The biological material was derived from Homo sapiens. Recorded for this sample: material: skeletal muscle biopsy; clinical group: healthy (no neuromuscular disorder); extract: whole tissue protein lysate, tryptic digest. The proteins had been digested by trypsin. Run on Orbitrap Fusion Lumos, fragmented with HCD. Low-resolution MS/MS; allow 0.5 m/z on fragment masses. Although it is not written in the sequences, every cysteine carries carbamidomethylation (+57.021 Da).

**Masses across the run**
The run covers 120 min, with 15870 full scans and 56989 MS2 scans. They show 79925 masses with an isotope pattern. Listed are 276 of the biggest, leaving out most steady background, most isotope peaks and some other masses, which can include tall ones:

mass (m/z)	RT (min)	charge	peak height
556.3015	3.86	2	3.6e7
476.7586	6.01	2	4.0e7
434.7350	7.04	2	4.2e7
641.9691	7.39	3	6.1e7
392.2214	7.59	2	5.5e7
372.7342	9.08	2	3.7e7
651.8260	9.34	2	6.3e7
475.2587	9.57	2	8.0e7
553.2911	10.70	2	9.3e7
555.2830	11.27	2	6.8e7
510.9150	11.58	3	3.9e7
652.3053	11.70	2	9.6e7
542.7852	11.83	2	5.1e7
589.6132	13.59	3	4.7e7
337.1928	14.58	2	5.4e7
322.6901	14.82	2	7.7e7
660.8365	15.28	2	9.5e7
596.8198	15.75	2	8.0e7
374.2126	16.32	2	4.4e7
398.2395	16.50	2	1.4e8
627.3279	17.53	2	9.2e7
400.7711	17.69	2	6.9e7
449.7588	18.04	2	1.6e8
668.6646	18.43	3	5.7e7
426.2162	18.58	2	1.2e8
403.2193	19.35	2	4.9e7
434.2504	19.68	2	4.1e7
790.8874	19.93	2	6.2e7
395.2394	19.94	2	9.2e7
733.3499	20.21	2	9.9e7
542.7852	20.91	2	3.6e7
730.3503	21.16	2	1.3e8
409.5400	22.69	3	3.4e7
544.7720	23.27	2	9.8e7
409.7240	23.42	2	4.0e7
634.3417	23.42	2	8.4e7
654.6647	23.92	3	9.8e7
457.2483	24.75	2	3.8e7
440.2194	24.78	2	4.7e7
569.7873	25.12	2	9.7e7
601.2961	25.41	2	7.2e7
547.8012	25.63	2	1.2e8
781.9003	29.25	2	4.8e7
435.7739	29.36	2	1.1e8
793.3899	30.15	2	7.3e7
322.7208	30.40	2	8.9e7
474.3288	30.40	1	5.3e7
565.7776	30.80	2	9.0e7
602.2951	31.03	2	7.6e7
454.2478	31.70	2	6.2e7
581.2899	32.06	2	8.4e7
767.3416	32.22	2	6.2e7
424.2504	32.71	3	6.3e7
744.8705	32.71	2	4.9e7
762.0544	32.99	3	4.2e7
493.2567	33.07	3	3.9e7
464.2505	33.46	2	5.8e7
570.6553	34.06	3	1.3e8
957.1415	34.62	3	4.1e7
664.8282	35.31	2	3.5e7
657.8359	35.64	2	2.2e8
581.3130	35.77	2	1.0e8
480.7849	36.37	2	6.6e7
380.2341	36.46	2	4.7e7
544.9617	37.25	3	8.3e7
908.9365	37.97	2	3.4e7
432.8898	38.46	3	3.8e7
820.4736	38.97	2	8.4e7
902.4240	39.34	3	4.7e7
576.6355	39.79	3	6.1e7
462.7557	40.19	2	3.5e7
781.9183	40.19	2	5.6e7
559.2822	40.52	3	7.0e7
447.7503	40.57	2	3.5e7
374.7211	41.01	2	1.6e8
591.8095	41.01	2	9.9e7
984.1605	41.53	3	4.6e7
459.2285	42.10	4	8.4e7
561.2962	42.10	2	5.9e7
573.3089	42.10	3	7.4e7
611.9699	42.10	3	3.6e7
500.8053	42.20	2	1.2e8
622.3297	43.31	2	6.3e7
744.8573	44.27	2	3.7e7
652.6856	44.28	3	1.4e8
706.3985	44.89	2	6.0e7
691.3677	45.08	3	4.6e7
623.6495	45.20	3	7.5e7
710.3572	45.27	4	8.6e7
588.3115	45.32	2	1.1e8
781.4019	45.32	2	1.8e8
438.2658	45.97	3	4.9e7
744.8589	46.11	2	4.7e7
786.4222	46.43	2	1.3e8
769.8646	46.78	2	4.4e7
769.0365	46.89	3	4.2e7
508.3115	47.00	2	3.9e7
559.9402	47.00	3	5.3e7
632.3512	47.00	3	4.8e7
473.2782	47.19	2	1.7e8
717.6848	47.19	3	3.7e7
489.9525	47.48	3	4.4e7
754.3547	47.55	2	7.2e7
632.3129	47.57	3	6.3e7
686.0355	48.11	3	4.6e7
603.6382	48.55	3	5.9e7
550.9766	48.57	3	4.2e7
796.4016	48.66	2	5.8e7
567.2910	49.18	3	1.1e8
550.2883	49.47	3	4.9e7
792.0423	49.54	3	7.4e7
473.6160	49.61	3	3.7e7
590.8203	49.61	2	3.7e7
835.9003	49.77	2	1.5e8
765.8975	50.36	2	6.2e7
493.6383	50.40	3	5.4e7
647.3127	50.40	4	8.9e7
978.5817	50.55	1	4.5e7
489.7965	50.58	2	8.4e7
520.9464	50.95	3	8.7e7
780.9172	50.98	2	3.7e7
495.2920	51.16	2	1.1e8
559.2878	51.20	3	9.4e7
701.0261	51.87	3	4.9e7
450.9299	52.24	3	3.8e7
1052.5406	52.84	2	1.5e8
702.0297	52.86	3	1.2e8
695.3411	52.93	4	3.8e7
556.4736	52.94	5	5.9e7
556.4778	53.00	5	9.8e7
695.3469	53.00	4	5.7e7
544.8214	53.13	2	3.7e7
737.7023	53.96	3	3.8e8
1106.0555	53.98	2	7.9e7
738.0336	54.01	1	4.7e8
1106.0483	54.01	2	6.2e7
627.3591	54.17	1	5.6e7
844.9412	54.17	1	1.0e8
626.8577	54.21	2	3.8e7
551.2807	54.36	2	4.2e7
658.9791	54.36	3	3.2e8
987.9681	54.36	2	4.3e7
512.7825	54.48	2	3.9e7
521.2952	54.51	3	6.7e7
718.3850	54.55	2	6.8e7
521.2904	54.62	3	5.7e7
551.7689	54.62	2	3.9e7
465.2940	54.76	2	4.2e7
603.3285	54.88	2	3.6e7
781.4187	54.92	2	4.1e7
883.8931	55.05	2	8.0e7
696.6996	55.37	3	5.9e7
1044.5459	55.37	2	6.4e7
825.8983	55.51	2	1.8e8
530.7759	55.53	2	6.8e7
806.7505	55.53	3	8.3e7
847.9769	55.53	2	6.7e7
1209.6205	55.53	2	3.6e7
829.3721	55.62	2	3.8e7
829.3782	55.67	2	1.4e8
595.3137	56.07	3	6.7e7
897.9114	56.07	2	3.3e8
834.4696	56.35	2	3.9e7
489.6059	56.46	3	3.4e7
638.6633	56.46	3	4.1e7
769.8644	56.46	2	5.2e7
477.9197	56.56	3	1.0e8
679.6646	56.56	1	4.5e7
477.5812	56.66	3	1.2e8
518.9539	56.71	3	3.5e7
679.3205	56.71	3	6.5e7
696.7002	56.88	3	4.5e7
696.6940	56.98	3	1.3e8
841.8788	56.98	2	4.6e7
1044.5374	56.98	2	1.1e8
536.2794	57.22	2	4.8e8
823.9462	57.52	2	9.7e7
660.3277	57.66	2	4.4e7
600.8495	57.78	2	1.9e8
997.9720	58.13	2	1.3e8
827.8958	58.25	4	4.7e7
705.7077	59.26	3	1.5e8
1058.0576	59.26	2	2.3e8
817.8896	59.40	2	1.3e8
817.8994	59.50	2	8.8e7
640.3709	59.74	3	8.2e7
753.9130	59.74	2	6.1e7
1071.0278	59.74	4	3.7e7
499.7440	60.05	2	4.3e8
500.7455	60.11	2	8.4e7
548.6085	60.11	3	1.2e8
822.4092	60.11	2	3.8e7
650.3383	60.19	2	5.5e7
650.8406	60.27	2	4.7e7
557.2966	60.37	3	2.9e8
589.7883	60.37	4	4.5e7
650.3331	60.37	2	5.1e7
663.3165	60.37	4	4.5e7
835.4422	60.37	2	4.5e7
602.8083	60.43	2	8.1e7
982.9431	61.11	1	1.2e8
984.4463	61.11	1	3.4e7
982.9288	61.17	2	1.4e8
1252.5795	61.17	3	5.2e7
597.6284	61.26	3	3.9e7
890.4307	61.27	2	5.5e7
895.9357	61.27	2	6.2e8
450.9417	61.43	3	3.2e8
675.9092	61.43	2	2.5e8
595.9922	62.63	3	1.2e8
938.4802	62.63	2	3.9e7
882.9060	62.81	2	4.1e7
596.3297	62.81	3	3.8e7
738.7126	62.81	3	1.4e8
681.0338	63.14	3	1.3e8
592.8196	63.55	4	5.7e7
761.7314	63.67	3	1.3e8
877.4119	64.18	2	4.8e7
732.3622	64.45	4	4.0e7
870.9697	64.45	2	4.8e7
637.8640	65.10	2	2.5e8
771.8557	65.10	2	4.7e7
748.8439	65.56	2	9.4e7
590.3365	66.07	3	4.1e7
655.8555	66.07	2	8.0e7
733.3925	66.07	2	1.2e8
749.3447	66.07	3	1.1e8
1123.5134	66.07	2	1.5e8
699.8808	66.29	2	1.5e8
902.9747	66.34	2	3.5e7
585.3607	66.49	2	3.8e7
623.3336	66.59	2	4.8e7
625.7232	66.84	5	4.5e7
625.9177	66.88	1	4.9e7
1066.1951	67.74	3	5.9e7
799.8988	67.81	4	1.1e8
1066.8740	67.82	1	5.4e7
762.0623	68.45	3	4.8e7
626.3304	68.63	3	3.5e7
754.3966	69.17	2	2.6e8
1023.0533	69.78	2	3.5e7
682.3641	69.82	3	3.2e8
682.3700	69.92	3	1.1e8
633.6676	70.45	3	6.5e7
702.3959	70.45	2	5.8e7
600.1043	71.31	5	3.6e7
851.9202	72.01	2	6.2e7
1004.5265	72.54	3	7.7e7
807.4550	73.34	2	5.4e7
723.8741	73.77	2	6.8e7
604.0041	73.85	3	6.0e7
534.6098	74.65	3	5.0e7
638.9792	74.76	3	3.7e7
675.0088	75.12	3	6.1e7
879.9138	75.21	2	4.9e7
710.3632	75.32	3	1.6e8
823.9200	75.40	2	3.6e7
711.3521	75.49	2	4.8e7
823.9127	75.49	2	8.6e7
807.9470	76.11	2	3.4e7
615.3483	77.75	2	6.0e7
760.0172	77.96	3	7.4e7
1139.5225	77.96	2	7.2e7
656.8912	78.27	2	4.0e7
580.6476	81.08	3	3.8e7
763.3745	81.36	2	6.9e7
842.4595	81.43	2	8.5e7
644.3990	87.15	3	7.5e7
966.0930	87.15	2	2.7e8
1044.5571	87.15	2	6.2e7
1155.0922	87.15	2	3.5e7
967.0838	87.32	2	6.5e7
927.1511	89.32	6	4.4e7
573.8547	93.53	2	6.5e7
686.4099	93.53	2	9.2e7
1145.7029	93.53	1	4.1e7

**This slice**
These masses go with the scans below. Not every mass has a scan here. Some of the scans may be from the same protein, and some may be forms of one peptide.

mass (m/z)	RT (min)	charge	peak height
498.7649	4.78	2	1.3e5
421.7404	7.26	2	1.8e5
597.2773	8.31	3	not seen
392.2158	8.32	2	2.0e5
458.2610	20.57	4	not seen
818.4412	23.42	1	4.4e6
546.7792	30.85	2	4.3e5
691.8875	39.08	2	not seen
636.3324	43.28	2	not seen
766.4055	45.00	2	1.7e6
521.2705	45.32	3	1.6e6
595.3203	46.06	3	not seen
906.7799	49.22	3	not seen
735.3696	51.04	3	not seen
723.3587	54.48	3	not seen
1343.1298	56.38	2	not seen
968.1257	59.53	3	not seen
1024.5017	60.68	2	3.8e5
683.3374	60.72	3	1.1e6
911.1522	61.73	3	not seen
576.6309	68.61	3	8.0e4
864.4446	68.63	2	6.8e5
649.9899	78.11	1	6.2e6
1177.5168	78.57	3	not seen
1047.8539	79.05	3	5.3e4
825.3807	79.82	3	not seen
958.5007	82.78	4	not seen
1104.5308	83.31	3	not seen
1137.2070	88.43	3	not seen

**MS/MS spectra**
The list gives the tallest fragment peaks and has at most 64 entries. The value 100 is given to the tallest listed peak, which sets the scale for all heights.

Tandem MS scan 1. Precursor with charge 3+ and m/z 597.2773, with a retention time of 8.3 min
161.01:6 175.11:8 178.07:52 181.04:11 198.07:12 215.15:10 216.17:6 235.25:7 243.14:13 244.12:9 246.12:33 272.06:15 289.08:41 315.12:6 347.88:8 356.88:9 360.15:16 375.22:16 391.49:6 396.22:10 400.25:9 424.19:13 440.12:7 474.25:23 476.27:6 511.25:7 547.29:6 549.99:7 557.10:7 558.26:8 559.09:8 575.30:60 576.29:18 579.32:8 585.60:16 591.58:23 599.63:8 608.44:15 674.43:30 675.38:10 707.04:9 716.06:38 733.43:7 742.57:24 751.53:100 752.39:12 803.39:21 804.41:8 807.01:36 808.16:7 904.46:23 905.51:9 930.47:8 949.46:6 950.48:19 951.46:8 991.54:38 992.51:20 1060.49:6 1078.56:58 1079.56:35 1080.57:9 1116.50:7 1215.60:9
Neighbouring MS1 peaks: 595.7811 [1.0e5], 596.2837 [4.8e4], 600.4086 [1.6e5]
Peptide candidates: {"CQAGSAHSSTEVTVEAR": 0.99}
Source protein: Obscurin (OBSCN, Q5VST9)
Assigned peaks:
175.11  y1
246.12  y2
375.22  y3
474.25  y4
575.30  y5
674.43  y6
803.39  y7
904.46  y8
991.54  y9
1078.56  y10
716.06  y14++
751.53  y15++
289.08  b2
360.15  b3
356.88  b7++
400.25  b8++
1116.50  b11
1060.49  y10-H2O
707.04  y14-H2O++
742.57  y15-H2O++
272.06  b2-NH3
476.27  a5
547.29  a6
558.26  y5-NH3 or b6-NH3
608.44  y11++ or b12++
1215.60  y11 or b12
591.58  precursor-H2O+++
576.29  y5 M+1
675.38  y6 M+1
804.41  y7 M+1
905.51  y8 M+1
992.51  y9 M+1
1079.56  y10 M+1

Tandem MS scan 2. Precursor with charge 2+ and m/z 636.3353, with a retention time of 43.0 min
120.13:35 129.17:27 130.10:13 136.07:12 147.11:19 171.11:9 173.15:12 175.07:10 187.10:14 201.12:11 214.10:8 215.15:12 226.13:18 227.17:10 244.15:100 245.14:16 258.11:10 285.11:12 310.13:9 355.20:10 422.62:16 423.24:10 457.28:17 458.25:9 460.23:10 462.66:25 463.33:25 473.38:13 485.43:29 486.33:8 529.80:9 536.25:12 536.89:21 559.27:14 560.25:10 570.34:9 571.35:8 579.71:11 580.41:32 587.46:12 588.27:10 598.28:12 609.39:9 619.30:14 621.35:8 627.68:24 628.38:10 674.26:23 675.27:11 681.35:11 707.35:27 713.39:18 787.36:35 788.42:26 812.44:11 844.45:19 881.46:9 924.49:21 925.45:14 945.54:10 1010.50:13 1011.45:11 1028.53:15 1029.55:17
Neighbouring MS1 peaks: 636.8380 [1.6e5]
Peptide candidates: {"LSFHLDVSEPK": 0.99}
Source protein: Obscurin (OBSCN, Q5VST9)
Assigned peaks:
147.11  y1
244.15  y2
460.23  y4
559.27  y5
674.26  y6
787.36  y7
924.49  y8
536.25  y9++
201.12  b2
598.28  b5
713.39  b6
812.44  b7
1028.53  b9
226.13  y2-H2O
355.20  y3-H2O
881.46  b8-H2O
1010.50  b9-H2O
173.15  a2
457.28  a4
120.13  imm(F)
675.27  y6 M+1
925.45  y8 M+1

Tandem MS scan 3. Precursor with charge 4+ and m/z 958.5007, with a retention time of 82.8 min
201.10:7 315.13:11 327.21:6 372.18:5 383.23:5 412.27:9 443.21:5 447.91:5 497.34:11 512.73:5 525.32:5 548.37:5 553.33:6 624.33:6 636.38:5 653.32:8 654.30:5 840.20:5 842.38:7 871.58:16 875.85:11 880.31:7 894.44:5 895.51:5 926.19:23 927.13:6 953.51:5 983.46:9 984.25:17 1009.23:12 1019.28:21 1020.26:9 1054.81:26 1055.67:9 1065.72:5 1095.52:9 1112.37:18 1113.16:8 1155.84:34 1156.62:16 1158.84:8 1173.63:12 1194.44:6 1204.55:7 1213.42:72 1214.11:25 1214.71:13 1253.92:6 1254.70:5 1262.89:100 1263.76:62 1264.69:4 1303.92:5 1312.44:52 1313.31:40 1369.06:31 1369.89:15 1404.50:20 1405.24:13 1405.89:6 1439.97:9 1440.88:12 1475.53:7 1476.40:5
Peptide candidates: {"AENPLGAASAAAALVVDSDAADTASRPGTSTAALLAHLQR": 0.99}
Source protein: Obscurin (OBSCN, Q5VST9)
Assigned peaks:
553.33  y4
624.33  y5
840.20  y16++
926.19  y18++
983.46  y19++
1019.28  y20++
1054.81  y21++
1112.37  y22++
1155.84  y23++
1213.42  y24++
1262.89  y25++
842.38  y25+++
1312.44  y26++
1369.06  y27++
1404.50  y28++
1439.97  y29++
1475.53  y30++
201.10  b2
315.13  b3
412.27  b4
525.32  b5
653.32  b7
953.51  b11
1095.52  b13
636.38  b7-NH3

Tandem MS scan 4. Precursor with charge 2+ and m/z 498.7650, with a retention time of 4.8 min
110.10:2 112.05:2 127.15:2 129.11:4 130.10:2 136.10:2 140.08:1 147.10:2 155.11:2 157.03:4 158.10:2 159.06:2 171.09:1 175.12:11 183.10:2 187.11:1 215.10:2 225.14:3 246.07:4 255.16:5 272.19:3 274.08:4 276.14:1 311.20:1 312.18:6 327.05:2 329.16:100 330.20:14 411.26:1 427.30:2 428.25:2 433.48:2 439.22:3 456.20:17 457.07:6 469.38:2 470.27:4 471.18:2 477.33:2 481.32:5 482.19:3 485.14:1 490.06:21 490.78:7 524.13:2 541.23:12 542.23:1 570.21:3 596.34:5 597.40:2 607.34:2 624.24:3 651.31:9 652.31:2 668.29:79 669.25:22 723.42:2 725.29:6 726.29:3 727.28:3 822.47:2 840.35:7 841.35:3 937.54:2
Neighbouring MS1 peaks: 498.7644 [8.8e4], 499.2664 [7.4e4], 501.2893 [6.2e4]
Peptide candidates: {"RLGEPDGPR": 0.99}
Source protein: Obscurin (OBSCN, Q5VST9)
Assigned peaks:
175.12  y1
272.19  y2
329.16  y3
541.23  y5
727.28  y7
840.35  y8
456.20  b4
668.29  b6
725.29  b7
157.03  y1-H2O
255.16  y2-NH3
312.18  y3-NH3
439.22  b4-NH3
651.31  b6-NH3
129.11  a1
490.06  precursor-H2O++
457.07  b4 M+1
542.23  y5 M+1
669.25  b6 M+1
726.29  b7 M+1
841.35  y8 M+1

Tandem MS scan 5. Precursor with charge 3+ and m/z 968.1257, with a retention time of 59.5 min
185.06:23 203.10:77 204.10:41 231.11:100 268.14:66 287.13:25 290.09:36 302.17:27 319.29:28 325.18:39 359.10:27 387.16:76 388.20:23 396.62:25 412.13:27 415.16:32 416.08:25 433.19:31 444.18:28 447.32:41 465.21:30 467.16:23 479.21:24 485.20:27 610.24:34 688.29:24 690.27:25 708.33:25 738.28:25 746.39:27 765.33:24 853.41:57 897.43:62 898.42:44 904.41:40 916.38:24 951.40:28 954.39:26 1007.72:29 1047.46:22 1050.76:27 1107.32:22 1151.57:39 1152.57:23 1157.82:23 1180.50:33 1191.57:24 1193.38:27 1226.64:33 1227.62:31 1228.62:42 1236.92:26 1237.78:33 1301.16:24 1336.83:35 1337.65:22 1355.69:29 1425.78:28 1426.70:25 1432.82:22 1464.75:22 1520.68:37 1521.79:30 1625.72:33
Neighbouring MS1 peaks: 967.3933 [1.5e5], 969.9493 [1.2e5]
Peptide candidates: {"TEAGASATLSCEVAQAQTEVTWYKDGK selected as M+1": 0.40, "TEAGASATLSCEVAQAQ[Deamidated]TEVTWYKDGK": 0.40, "TEAGASATLSCEVAQ[Deamidated]AQTEVTWYKDGK": 0.10, "something else": 0.10}
Source protein: Obscurin (OBSCN, Q5VST9)
Assigned peaks for the leading candidate:
204.10  y2
319.29  y3
447.32  y4
610.24  y5
897.43  y7
1226.64  y10
1425.78  y12
1050.76  y18++
1107.32  y19++
1157.82  y20++
1193.38  y21++
1236.92  y22++
231.11  b2
302.17  b3
359.10  b4
412.13  b5-H2O
765.33  b16-H2O++
203.10  a2
898.42  y7 M+1
1227.62  y10 M+1
1426.70  y12 M+1

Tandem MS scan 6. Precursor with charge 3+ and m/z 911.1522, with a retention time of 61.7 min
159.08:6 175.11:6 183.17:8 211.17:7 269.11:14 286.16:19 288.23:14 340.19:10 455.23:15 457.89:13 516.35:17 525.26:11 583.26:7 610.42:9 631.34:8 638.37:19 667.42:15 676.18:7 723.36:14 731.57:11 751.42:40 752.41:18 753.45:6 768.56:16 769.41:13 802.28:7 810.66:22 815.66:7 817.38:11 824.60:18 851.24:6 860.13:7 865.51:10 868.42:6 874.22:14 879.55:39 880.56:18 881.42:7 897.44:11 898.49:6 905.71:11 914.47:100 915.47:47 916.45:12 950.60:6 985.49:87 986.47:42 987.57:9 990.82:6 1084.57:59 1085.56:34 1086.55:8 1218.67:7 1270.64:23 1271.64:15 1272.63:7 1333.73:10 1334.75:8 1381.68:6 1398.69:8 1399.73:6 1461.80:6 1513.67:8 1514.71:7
Peptide candidates: {"ERPAAIIKPLEDQWVAPGEDVELR": 0.99}
Source protein: Obscurin (OBSCN, Q5VST9)
Assigned peaks:
175.11  y1
288.23  y2
516.35  y4
631.34  y5
817.38  y7
914.47  y8
457.89  y8++
985.49  y9
1084.57  y10
1270.64  y11
1398.69  y12
1513.67  y13
868.42  y23+++
286.16  b2
525.26  b5
638.37  b6
751.42  b7
879.55  b8
1218.67  b11
1333.73  b12
667.42  b12++
1461.80  b13
731.57  b13++
824.60  b14++
874.22  b15++
897.44  y8-NH3
1381.68  y12-NH3
269.11  b2-NH3
159.08  imm(W)
752.41  b7 M+1
880.56  b8 M+1
898.49  y8-NH3 M+1
915.47  y8 M+1
986.47  y9 M+1
1085.56  y10 M+1
1271.64  y11 M+1
1334.75  b12 M+1
1399.73  y12 M+1
1514.71  y13 M+1

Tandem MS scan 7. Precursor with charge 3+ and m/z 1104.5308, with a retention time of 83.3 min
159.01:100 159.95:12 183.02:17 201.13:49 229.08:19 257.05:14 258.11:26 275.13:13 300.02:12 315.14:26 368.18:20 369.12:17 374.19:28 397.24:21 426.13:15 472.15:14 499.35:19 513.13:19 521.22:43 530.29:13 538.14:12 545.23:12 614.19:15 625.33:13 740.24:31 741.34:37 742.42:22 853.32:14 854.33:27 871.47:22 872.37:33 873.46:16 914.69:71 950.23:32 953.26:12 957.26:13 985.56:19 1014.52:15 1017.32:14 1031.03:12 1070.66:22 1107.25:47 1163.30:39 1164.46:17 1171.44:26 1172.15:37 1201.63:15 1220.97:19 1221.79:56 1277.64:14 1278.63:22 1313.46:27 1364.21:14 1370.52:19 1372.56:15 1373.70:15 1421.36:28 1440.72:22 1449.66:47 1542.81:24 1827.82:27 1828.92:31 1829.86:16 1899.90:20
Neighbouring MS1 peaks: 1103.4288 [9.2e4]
Peptide candidates: {"EVWGTNALVEWQAPKDDGNSEIMGYFVQK": 0.99}
Source protein: Myosin-binding protein C, fast-type (MYBPC2, Q14324)
Assigned peaks:
275.13  y2
374.19  y3
521.22  y4
741.34  y6
872.37  y7
985.56  y8
1201.63  y10
1372.56  y12
1827.82  y16
914.69  y16++
950.23  y17++
1107.25  y19++
1171.44  y20++
1313.46  y23++
1370.52  y24++
1449.66  y26++
229.08  b2
472.15  b4
871.47  b8
257.05  y2-H2O
258.11  y2-NH3
397.24  b3-H2O
740.24  b7-H2O
853.32  b8-H2O
201.13  a2
545.23  a5
854.33  b8-NH3 or y7-H2O
1220.97  y21++ or b22++
159.01  imm(W)
742.42  y6 M+1
873.46  y7 M+1
1373.70  y12 M+1
1828.92  y16 M+1

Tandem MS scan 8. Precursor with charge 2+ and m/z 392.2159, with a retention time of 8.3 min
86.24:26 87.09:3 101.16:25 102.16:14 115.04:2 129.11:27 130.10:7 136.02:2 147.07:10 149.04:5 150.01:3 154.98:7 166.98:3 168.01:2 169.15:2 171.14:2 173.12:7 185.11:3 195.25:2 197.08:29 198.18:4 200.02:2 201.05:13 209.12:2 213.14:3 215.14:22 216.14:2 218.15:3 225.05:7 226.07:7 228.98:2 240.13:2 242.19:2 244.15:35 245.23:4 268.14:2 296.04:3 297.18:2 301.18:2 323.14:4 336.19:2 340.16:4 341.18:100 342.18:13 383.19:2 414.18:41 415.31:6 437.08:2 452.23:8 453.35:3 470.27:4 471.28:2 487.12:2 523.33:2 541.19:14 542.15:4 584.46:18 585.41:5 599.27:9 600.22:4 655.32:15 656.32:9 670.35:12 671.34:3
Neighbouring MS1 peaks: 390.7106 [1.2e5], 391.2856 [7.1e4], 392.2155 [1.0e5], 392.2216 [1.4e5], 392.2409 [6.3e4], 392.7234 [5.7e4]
Peptide candidates: {"EIAEPPK": 0.99}
Source protein: Myosin-binding protein C, fast-type (MYBPC2, Q14324)
Assigned peaks:
147.07  y1
244.15  y2
341.18  y3
470.27  y4
541.19  y5
129.11  y1-H2O
323.14  y3-H2O
452.23  y4-H2O
225.05  b2-H2O
296.04  b3-H2O
215.14  a2
86.24  imm(L/I)
542.15  y5 M+1

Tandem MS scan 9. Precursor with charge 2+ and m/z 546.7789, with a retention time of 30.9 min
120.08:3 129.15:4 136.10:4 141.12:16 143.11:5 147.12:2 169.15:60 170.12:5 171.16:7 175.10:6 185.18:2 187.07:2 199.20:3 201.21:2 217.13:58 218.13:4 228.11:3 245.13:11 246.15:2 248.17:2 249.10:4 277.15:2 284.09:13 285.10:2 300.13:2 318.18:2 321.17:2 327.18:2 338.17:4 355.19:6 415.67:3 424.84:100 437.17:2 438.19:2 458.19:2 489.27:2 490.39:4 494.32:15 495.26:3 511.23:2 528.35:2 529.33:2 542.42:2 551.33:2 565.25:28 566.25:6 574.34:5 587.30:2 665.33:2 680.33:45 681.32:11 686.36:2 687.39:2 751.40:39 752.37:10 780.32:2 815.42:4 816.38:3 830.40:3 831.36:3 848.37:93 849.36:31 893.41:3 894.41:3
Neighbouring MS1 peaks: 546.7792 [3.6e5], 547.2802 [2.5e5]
Peptide candidates: {"LMPADAGVYR": 0.99}
Source protein: Obscurin (OBSCN, Q5VST9)
Assigned peaks:
175.10  y1
338.17  y2
437.17  y3
494.32  y4
565.25  y5
680.33  y6
751.40  y7
848.37  y8
424.84  y8++
490.39  y9++
245.13  b2
321.17  y2-NH3
830.40  y8-H2O
831.36  y8-NH3
228.11  b2-NH3
217.13  a2
136.10  imm(Y)
495.26  y4 M+1
566.25  y5 M+1
681.32  y6 M+1
752.37  y7 M+1
849.36  y8 M+1

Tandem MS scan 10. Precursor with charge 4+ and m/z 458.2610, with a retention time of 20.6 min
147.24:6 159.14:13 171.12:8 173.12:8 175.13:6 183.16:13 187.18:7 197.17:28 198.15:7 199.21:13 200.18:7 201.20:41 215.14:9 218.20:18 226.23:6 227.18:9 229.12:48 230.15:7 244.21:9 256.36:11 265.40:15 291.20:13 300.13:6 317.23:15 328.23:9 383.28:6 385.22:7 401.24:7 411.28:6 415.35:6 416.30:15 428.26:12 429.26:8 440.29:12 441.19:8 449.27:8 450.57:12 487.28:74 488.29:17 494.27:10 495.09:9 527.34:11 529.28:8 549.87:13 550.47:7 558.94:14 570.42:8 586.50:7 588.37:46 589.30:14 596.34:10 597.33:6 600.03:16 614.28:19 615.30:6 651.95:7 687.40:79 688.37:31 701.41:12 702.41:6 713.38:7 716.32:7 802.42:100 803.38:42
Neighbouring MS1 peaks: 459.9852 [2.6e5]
Peptide candidates: {"KPDSVSVETGKDAVVVAK selected as M+1": 0.90}
Source protein: Myosin-binding protein C, fast-type (MYBPC2, Q14324)
Assigned peaks:
147.24  y1
218.20  y2
317.23  y3
159.14  y3++
416.30  y4
586.50  y6
701.41  y7
494.27  y10++
558.94  y11++
651.95  y13++
802.42  y16++
226.23  b2
171.12  b3++
428.26  b4
527.34  b5
614.28  b6
713.38  b7
411.28  b4-NH3
596.34  b6-H2O
615.30  b6 M+1
702.41  y7 M+1

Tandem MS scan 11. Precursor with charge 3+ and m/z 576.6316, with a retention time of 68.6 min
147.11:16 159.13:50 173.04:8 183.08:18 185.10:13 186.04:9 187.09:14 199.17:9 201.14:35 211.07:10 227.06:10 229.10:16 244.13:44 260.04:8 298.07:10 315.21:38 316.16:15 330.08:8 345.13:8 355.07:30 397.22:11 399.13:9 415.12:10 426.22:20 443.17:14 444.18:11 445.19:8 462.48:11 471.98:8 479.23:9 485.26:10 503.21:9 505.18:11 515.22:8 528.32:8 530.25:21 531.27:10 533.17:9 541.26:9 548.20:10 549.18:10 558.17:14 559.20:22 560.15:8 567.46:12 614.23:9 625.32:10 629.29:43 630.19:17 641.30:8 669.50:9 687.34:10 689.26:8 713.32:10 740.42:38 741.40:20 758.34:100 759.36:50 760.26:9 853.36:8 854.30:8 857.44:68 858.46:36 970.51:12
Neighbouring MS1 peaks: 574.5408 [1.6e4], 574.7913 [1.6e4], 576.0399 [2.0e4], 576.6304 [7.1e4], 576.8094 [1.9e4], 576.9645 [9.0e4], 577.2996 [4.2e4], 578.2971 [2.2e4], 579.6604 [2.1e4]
Peptide candidates: {"EVWGTNALVEWQAPK": 0.99}
Source protein: Myosin-binding protein C, fast-type (MYBPC2, Q14324)
Assigned peaks:
147.11  y1
244.13  y2
315.21  y3
443.17  y4
629.29  y5
857.44  y7
229.10  b2
415.12  b3
687.34  b6
426.22  y4-NH3
211.07  b2-H2O
853.36  b8-H2O
541.26  b10-H2O++
201.14  a2
758.34  y6 or b7
970.51  y8 or b9
159.13  imm(W)
630.19  y5 M+1
858.46  y7 M+1

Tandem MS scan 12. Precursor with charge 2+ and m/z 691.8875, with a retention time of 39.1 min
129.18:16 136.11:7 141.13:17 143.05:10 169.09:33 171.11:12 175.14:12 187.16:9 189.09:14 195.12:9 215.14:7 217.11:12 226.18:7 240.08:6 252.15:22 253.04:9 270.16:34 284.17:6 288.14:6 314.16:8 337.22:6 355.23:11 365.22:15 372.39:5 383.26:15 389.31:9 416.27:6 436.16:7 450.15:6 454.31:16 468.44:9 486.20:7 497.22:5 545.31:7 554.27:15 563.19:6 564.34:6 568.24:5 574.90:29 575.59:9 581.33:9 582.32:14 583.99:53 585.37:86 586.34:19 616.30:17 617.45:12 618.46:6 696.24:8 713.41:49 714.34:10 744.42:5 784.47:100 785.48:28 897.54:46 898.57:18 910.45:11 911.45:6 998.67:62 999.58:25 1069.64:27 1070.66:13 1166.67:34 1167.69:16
Peptide candidates: {"SEPATLAQPVTIR": 0.99}
Source protein: Myosin-binding protein C, fast-type (MYBPC2, Q14324)
Assigned peaks:
175.14  y1
288.14  y2
389.31  y3
585.37  y5
713.41  y6
784.47  y7
897.54  y8
998.67  y9
1069.64  y10
1166.67  y11
583.99  y11++
217.11  b2
314.16  b3
486.20  b5
270.16  y2-H2O
574.90  y11-H2O++
581.33  b6-H2O
189.09  a2
586.34  y5 M+1
714.34  y6 M+1
785.48  y7 M+1
898.57  y8 M+1
999.58  y9 M+1
1070.66  y10 M+1
1167.69  y11 M+1

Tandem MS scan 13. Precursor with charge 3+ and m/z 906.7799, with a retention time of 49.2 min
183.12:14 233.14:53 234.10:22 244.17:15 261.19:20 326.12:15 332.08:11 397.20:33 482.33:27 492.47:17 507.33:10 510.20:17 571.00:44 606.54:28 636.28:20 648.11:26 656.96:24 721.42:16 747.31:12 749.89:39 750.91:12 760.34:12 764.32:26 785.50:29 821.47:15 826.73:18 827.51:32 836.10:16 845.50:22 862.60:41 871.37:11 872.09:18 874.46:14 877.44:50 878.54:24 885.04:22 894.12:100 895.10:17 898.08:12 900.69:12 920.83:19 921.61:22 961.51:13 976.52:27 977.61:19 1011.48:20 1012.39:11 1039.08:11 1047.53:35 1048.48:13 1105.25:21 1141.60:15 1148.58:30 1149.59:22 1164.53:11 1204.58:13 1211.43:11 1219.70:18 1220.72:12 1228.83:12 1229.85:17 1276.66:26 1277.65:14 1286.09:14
Peptide candidates: {"FIEDVRNHEATEGATAVLQCELSK selected as M+1": 0.99}
Source protein: a variant or close relative of Obscurin (OBSCN, Q5VST9)
Assigned peaks:
234.10  y2
636.28  y5
764.32  y6
877.44  y7
976.52  y8
1047.53  y9
1148.58  y10
1219.70  y11
1276.66  y12
1164.53  y21++
261.19  b2
760.34  b6
874.46  b7
1011.48  b8
571.00  b9++
1211.43  b10
606.54  b10++
656.96  b11++
721.42  b12++
749.89  b13++
785.50  b14++
836.10  b15++
871.37  b16++
920.83  b17++
747.31  y6-NH3
862.60  b16-H2O++
233.14  a2
1286.09  b23++ or y23++
900.69  precursor-H2O+++
878.54  y7 M+1
1012.39  b8 M+1
1048.48  y9 M+1
1149.59  y10 M+1
1220.72  y11 M+1
1277.65  y12 M+1

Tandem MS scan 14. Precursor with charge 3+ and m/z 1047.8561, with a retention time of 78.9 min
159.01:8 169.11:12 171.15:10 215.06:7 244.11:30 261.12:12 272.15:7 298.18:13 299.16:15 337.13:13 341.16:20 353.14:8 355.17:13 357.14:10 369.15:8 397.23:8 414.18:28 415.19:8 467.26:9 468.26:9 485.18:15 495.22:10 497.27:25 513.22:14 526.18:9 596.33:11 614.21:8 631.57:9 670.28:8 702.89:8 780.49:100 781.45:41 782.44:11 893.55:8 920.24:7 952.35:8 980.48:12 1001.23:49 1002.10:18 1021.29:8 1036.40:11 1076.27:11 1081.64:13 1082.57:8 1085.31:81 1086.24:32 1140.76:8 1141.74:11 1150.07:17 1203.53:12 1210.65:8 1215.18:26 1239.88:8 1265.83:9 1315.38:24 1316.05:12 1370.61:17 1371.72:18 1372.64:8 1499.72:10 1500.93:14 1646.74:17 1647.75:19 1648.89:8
Peptide candidates: {"GLQDVTVMEPAPAWFECETSIPSVRPPK": 0.99}
Source protein: Obscurin (OBSCN, Q5VST9)
Assigned peaks:
244.11  y2
341.16  y3
497.27  y4
596.33  y5
780.49  y7
893.55  y8
980.48  y9
1081.64  y10
1210.65  y11
1370.61  y12
1499.72  y13
1646.74  y14
952.35  y16++
1001.23  y17++
1036.40  y18++
1085.31  y19++
1215.18  y21++
1315.38  y23++
299.16  b3
414.18  b4
513.22  b5
614.21  b6
357.14  b7++
1140.76  y20-H2O++
495.22  b5-H2O
485.18  a5
171.15  b2 or y3++
159.01  imm(W)
415.19  b4 M+1
781.45  y7 M+1
1082.57  y10 M+1
1371.72  y12 M+1
1647.75  y14 M+1

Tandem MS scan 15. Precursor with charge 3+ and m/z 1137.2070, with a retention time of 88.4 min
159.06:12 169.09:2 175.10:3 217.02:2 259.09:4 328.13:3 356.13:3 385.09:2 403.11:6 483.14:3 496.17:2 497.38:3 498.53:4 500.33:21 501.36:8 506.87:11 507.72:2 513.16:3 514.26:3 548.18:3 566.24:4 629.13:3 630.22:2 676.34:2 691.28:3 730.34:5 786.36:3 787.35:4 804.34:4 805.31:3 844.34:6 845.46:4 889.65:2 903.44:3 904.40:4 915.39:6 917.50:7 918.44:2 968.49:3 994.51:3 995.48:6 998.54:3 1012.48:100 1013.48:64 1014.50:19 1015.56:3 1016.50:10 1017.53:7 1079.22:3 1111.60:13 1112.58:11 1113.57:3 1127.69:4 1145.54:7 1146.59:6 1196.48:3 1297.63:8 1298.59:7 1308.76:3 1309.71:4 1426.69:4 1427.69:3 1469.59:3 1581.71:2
Peptide candidates: {"IGAGGIDGYLVEYCLEGSEEWVPANTEPVER": 0.99}
Source protein: Myosin-binding protein C, fast-type (MYBPC2, Q14324)
Assigned peaks:
175.10  y1
403.11  y3
500.33  y4
730.34  y6
844.34  y7
915.39  y8
1012.48  y9
506.87  y9++
1111.60  y10
1297.63  y11
1426.69  y12
356.13  b5
804.34  b9
917.50  b10
1016.50  b11
1145.54  b12
1308.76  b13
1581.71  b15
385.09  y3-H2O
994.51  y9-H2O
995.48  y9-NH3
566.24  b7-H2O
786.36  b9-H2O
998.54  b11-H2O
328.13  a5
159.06  imm(W)
501.36  y4 M+1
845.46  y7 M+1
918.44  b10 M+1
1013.48  y9 M+1
1017.53  b11 M+1
1112.58  y10 M+1
1146.59  b12 M+1
1298.59  y11 M+1
1427.69  y12 M+1

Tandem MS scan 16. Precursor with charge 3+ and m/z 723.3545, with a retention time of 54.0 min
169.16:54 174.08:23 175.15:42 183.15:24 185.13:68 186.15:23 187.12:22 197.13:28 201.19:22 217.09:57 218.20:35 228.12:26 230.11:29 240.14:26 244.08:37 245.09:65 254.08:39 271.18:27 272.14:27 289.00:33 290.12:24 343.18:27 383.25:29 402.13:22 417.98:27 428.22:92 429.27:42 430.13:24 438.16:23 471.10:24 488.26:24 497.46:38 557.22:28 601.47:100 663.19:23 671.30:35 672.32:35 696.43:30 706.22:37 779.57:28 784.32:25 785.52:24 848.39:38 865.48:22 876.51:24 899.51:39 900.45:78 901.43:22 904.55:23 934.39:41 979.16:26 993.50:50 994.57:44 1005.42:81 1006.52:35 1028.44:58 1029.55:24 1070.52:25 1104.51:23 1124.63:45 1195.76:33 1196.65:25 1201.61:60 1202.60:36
Peptide candidates: {"GTLALQ[Deamidated]CEVSDPEAHVVWR": 0.50, "GTLALQCEVSDPEAHVVWR selected as M+1": 0.15, "something else": 0.35}
Source protein: Obscurin (OBSCN, Q5VST9), if the peptide is right
Assigned peaks for the leading candidate:
175.15  y1
696.43  y5
993.50  y8
497.46  y8++
1195.76  y10
1005.42  y17++
272.14  b3
343.18  b4
244.08  a3
438.16  b5-H2O or b8++
904.55  b17++ or y15-H2O++
1196.65  y10 M+1

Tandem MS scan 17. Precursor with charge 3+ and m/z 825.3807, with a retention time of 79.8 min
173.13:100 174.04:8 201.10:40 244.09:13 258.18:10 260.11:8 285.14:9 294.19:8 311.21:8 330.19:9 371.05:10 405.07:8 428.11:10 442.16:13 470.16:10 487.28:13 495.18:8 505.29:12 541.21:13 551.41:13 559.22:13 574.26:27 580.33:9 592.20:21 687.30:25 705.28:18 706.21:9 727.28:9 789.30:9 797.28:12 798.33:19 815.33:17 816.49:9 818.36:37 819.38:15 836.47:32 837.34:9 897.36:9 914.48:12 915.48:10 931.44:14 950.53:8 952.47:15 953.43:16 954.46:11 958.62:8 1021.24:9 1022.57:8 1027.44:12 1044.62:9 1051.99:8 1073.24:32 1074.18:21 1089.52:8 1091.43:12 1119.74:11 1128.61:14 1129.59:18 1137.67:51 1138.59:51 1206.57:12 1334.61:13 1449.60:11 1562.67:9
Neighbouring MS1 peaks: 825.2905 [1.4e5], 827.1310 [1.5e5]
Peptide candidates: unknown

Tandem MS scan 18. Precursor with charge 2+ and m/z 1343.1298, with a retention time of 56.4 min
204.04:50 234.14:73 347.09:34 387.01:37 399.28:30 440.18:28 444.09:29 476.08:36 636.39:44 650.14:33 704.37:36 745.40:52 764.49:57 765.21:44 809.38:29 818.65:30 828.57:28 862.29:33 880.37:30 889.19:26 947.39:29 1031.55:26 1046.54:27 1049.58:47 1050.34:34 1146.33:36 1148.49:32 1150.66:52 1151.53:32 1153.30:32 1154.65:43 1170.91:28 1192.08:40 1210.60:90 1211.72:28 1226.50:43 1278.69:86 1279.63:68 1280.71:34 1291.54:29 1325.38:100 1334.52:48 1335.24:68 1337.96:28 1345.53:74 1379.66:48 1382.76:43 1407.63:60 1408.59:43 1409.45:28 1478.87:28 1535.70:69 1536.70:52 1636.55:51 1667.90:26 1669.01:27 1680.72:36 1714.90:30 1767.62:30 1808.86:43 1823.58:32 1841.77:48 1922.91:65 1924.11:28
Peptide candidates: {"FTEGLRNEEAMEGATATLQCELSK": 0.99}
Source protein: a variant or close relative of Obscurin (OBSCN, Q5VST9)
Assigned peaks:
234.14  y2
636.39  y5
764.49  y6
1049.58  y9
1150.66  y10
1278.69  y12
1154.65  y21++
818.65  b7
947.39  b8
1535.70  b14
1808.86  b17
1031.55  y9-H2O
704.37  b6 or y13++
1407.63  y13 or b12
1334.52  precursor-H2O++
1151.53  y10 M+1
1279.63  y12 M+1
1536.70  b14 M+1

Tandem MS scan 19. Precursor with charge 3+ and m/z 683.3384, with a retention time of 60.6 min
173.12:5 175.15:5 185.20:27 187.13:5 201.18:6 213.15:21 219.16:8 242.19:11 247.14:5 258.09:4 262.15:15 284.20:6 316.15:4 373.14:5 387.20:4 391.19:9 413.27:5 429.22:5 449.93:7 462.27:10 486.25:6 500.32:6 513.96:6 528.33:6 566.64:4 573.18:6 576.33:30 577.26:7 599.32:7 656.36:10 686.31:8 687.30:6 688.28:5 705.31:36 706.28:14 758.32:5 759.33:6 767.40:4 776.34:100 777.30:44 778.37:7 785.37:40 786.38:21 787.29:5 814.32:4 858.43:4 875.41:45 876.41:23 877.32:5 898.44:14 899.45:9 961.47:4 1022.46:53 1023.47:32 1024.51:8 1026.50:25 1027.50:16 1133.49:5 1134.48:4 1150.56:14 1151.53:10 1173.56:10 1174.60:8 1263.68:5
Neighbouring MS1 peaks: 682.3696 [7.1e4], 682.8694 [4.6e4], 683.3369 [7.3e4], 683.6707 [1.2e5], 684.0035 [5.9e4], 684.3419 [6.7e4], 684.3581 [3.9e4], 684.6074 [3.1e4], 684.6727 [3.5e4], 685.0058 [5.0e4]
Peptide candidates: {"VLAEDAGEIQFVAENAESR": 0.99}
Source protein: Obscurin (OBSCN, Q5VST9)
Assigned peaks:
175.15  y1
262.15  y2
391.19  y3
462.27  y4
576.33  y5
705.31  y6
776.34  y7
875.41  y8
1022.46  y9
1150.56  y10
1263.68  y11
213.15  b2
284.20  b3
413.27  b4
528.33  b5
599.32  b6
656.36  b7
785.37  b8
898.44  b9
449.93  b9++
1026.50  b10
513.96  b10++
1173.56  b11
373.14  y3-H2O
758.32  y7-H2O
759.33  y7-NH3
858.43  y8-NH3
1133.49  y10-NH3
767.40  b8-H2O
185.20  a2
577.26  y5 M+1
706.28  y6 M+1
777.30  y7 M+1
786.38  b8 M+1
876.41  y8 M+1
899.45  b9 M+1
1023.47  y9 M+1
1027.50  b10 M+1
1134.48  y10-NH3 M+1
1151.53  y10 M+1
1174.60  b11 M+1

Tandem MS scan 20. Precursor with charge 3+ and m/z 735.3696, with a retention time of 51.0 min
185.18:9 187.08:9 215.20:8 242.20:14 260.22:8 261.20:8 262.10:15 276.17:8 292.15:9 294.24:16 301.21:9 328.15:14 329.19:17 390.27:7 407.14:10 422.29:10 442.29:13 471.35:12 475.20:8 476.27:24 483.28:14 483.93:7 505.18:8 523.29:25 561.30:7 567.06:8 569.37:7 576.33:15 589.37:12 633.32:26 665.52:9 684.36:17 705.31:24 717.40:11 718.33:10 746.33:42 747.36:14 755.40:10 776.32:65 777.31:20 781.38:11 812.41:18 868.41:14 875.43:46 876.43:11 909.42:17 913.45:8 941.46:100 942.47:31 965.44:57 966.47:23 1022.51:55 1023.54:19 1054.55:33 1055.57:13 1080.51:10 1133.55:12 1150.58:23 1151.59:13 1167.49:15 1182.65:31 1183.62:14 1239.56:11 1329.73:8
Against scan 19, this peptide measures about 156.09 Da heavier. The peaks in common include that scan's y2, y5, y6, y7, y8, y9 and y10. Moved by the same mass: scan 19's b4 to 569.37 (b5 here), b5 to 684.36 (b6 here), b6 to 755.40 (b7 here), b7 to 812.41 (b8 here), b8 to 941.46 (b9 here).
Peptide candidates: {"RVLAEDAGEIQFVAENAESR": 0.99}
Source protein: Obscurin (OBSCN, Q5VST9)
Assigned peaks:
262.10  y2
576.33  y5
705.31  y6
776.32  y7
875.43  y8
1022.51  y9
1150.58  y10
185.18  b3++
569.37  b5
684.36  b6
755.40  b7
812.41  b8
941.46  b9
471.35  b9++
1054.55  b10
1182.65  b11
1329.73  b12
665.52  b12++
1133.55  y10-NH3
909.42  y17-H2O++
422.29  b4-H2O
276.17  b5-H2O++
913.45  a9
777.31  y7 M+1
876.43  y8 M+1
942.47  b9 M+1
1023.54  y9 M+1
1055.57  b10 M+1
1151.59  y10 M+1
1183.62  b11 M+1

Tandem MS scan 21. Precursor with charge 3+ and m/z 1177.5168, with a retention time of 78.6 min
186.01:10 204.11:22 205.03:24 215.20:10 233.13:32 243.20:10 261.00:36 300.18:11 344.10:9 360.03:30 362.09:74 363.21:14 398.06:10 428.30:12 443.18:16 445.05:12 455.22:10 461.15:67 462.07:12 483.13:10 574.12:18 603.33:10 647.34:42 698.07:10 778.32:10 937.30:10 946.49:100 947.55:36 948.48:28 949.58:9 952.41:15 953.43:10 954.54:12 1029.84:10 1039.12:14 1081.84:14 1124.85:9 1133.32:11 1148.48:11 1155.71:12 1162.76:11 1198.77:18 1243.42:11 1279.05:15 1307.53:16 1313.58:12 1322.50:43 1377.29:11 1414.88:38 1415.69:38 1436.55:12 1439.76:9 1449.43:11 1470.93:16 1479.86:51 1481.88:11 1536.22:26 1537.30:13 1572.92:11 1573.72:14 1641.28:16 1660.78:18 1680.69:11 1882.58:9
Peptide candidates: {"TMEVLEGESCSFECVLSHESASDPAMWTVGGK": 0.90}
Source protein: Obscurin (OBSCN, Q5VST9)
Assigned peaks:
204.11  y2
261.00  y3
360.03  y4
647.34  y6
778.32  y7
946.49  y9
1148.48  y11
1414.88  y26++
233.13  b2
362.09  b3
574.12  b5
186.01  y2-H2O
243.20  y3-H2O
344.10  b3-H2O
205.03  a2
443.18  b4-H2O or y5-H2O
461.15  y5 or b4
1377.29  b25++ or y25-H2O++
363.21  b3 M+1
947.55  y9 M+1

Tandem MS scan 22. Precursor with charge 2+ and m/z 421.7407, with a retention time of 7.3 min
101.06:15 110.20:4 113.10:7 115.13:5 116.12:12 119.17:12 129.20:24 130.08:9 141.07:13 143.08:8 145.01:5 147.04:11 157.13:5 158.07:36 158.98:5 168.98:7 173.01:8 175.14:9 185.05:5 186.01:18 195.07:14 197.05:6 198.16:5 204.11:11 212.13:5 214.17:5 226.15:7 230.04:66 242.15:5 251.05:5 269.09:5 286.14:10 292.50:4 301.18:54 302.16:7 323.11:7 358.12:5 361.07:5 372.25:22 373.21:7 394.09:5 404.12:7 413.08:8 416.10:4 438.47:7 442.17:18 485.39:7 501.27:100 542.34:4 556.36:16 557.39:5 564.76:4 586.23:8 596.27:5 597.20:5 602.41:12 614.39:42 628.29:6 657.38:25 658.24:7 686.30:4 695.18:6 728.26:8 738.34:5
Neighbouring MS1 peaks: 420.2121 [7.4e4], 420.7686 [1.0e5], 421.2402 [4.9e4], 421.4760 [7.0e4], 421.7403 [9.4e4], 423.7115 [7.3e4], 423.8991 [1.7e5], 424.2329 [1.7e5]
Peptide candidates: {"NATALAPGK": 0.99}
Source protein: Obscurin (OBSCN, Q5VST9)
Assigned peaks:
147.04  y1
204.11  y2
301.18  y3
372.25  y4
556.36  y6
657.38  y7
186.01  b2
358.12  b4
542.34  b6
168.98  b2-NH3
269.09  b3-H2O
158.07  a2
373.21  y4 M+1
557.39  y6 M+1
658.24  y7 M+1

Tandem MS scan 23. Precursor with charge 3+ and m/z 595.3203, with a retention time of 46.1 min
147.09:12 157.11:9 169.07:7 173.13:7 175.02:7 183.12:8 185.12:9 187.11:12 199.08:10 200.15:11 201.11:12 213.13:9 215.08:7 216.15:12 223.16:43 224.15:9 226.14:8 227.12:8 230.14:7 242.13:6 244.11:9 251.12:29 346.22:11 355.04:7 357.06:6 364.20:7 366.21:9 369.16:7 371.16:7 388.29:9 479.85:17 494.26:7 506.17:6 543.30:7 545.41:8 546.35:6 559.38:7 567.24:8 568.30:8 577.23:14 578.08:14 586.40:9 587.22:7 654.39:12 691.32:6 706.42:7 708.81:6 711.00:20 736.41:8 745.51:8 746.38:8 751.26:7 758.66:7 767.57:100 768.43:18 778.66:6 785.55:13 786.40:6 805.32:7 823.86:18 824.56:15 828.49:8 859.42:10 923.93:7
Peptide candidates: {"HILIFSDVVQEDRGR": 0.99}
Source protein: Myosin-binding protein C, fast-type (MYBPC2, Q14324)
Assigned peaks:
175.02  y1
388.29  y3
859.42  y7
479.85  y8++
654.39  y11++
711.00  y12++
767.57  y13++
823.86  y14++
251.12  b2
364.20  b3
577.23  b10++
805.32  b14++
157.11  y1-H2O
215.08  y2-NH3
371.16  y3-NH3
346.22  b3-H2O
223.16  a2

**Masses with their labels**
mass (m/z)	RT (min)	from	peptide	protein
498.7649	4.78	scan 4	RLGEPDGPR	OBSCN
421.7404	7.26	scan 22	NATALAPGK	OBSCN
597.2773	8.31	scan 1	CQAGSAHSSTEVTVEAR	OBSCN
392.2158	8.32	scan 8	EIAEPPK	MYBPC2
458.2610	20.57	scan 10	KPDSVSVETGKDAVVVAK selected as M+1	MYBPC2
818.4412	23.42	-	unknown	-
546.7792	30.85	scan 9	LMPADAGVYR	OBSCN
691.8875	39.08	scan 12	SEPATLAQPVTIR	MYBPC2
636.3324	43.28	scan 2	LSFHLDVSEPK	OBSCN
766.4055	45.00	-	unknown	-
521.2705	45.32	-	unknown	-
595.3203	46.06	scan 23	HILIFSDVVQEDRGR	MYBPC2
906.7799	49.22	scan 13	FIEDVRNHEATEGATAVLQCELSK selected as M+1	a variant or close relative of OBSCN
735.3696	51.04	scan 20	RVLAEDAGEIQFVAENAESR	OBSCN
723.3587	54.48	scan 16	GTLALQ[Deamidated]CEVSDPEAHVVWR (only a guess)	OBSCN, if the peptide is right
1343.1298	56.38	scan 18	FTEGLRNEEAMEGATATLQCELSK	a variant or close relative of OBSCN
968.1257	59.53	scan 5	TEAGASATLSCEVAQAQTEVTWYKDGK selected as M+1 (modification uncertain)	OBSCN
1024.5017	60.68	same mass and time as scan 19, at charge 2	VLAEDAGEIQFVAENAESR	OBSCN
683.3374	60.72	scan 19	VLAEDAGEIQFVAENAESR	OBSCN
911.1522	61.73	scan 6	ERPAAIIKPLEDQWVAPGEDVELR	OBSCN
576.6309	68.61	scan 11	EVWGTNALVEWQAPK	MYBPC2
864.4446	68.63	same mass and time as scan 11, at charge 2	EVWGTNALVEWQAPK	MYBPC2
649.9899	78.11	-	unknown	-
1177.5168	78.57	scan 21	TMEVLEGESCSFECVLSHESASDPAMWTVGGK	OBSCN
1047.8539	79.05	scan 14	GLQDVTVMEPAPAWFECETSIPSVRPPK	OBSCN
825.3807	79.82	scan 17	unknown	-
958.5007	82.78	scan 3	AENPLGAASAAAALVVDSDAADTASRPGTSTAALLAHLQR	OBSCN
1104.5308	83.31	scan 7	EVWGTNALVEWQAPKDDGNSEIMGYFVQK	MYBPC2
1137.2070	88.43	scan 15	IGAGGIDGYLVEYCLEGSEEWVPANTEPVER	MYBPC2

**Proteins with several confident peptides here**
- Scans 1, 2, 3, 4, 5, 6, 9, 13, 14, 18, 19, 20, 21 and 22: 14 peptides of Obscurin (OBSCN, Q5VST9) or of its close relatives. Scan 16 may belong here too.
- Scans 7, 8, 10, 11, 12, 15 and 23: 7 peptides of Myosin-binding protein C, fast-type (MYBPC2, Q14324). These scans cover residues 57-74, 404-418, 763-793, 820-839 and 943-971 of its 1141 residues.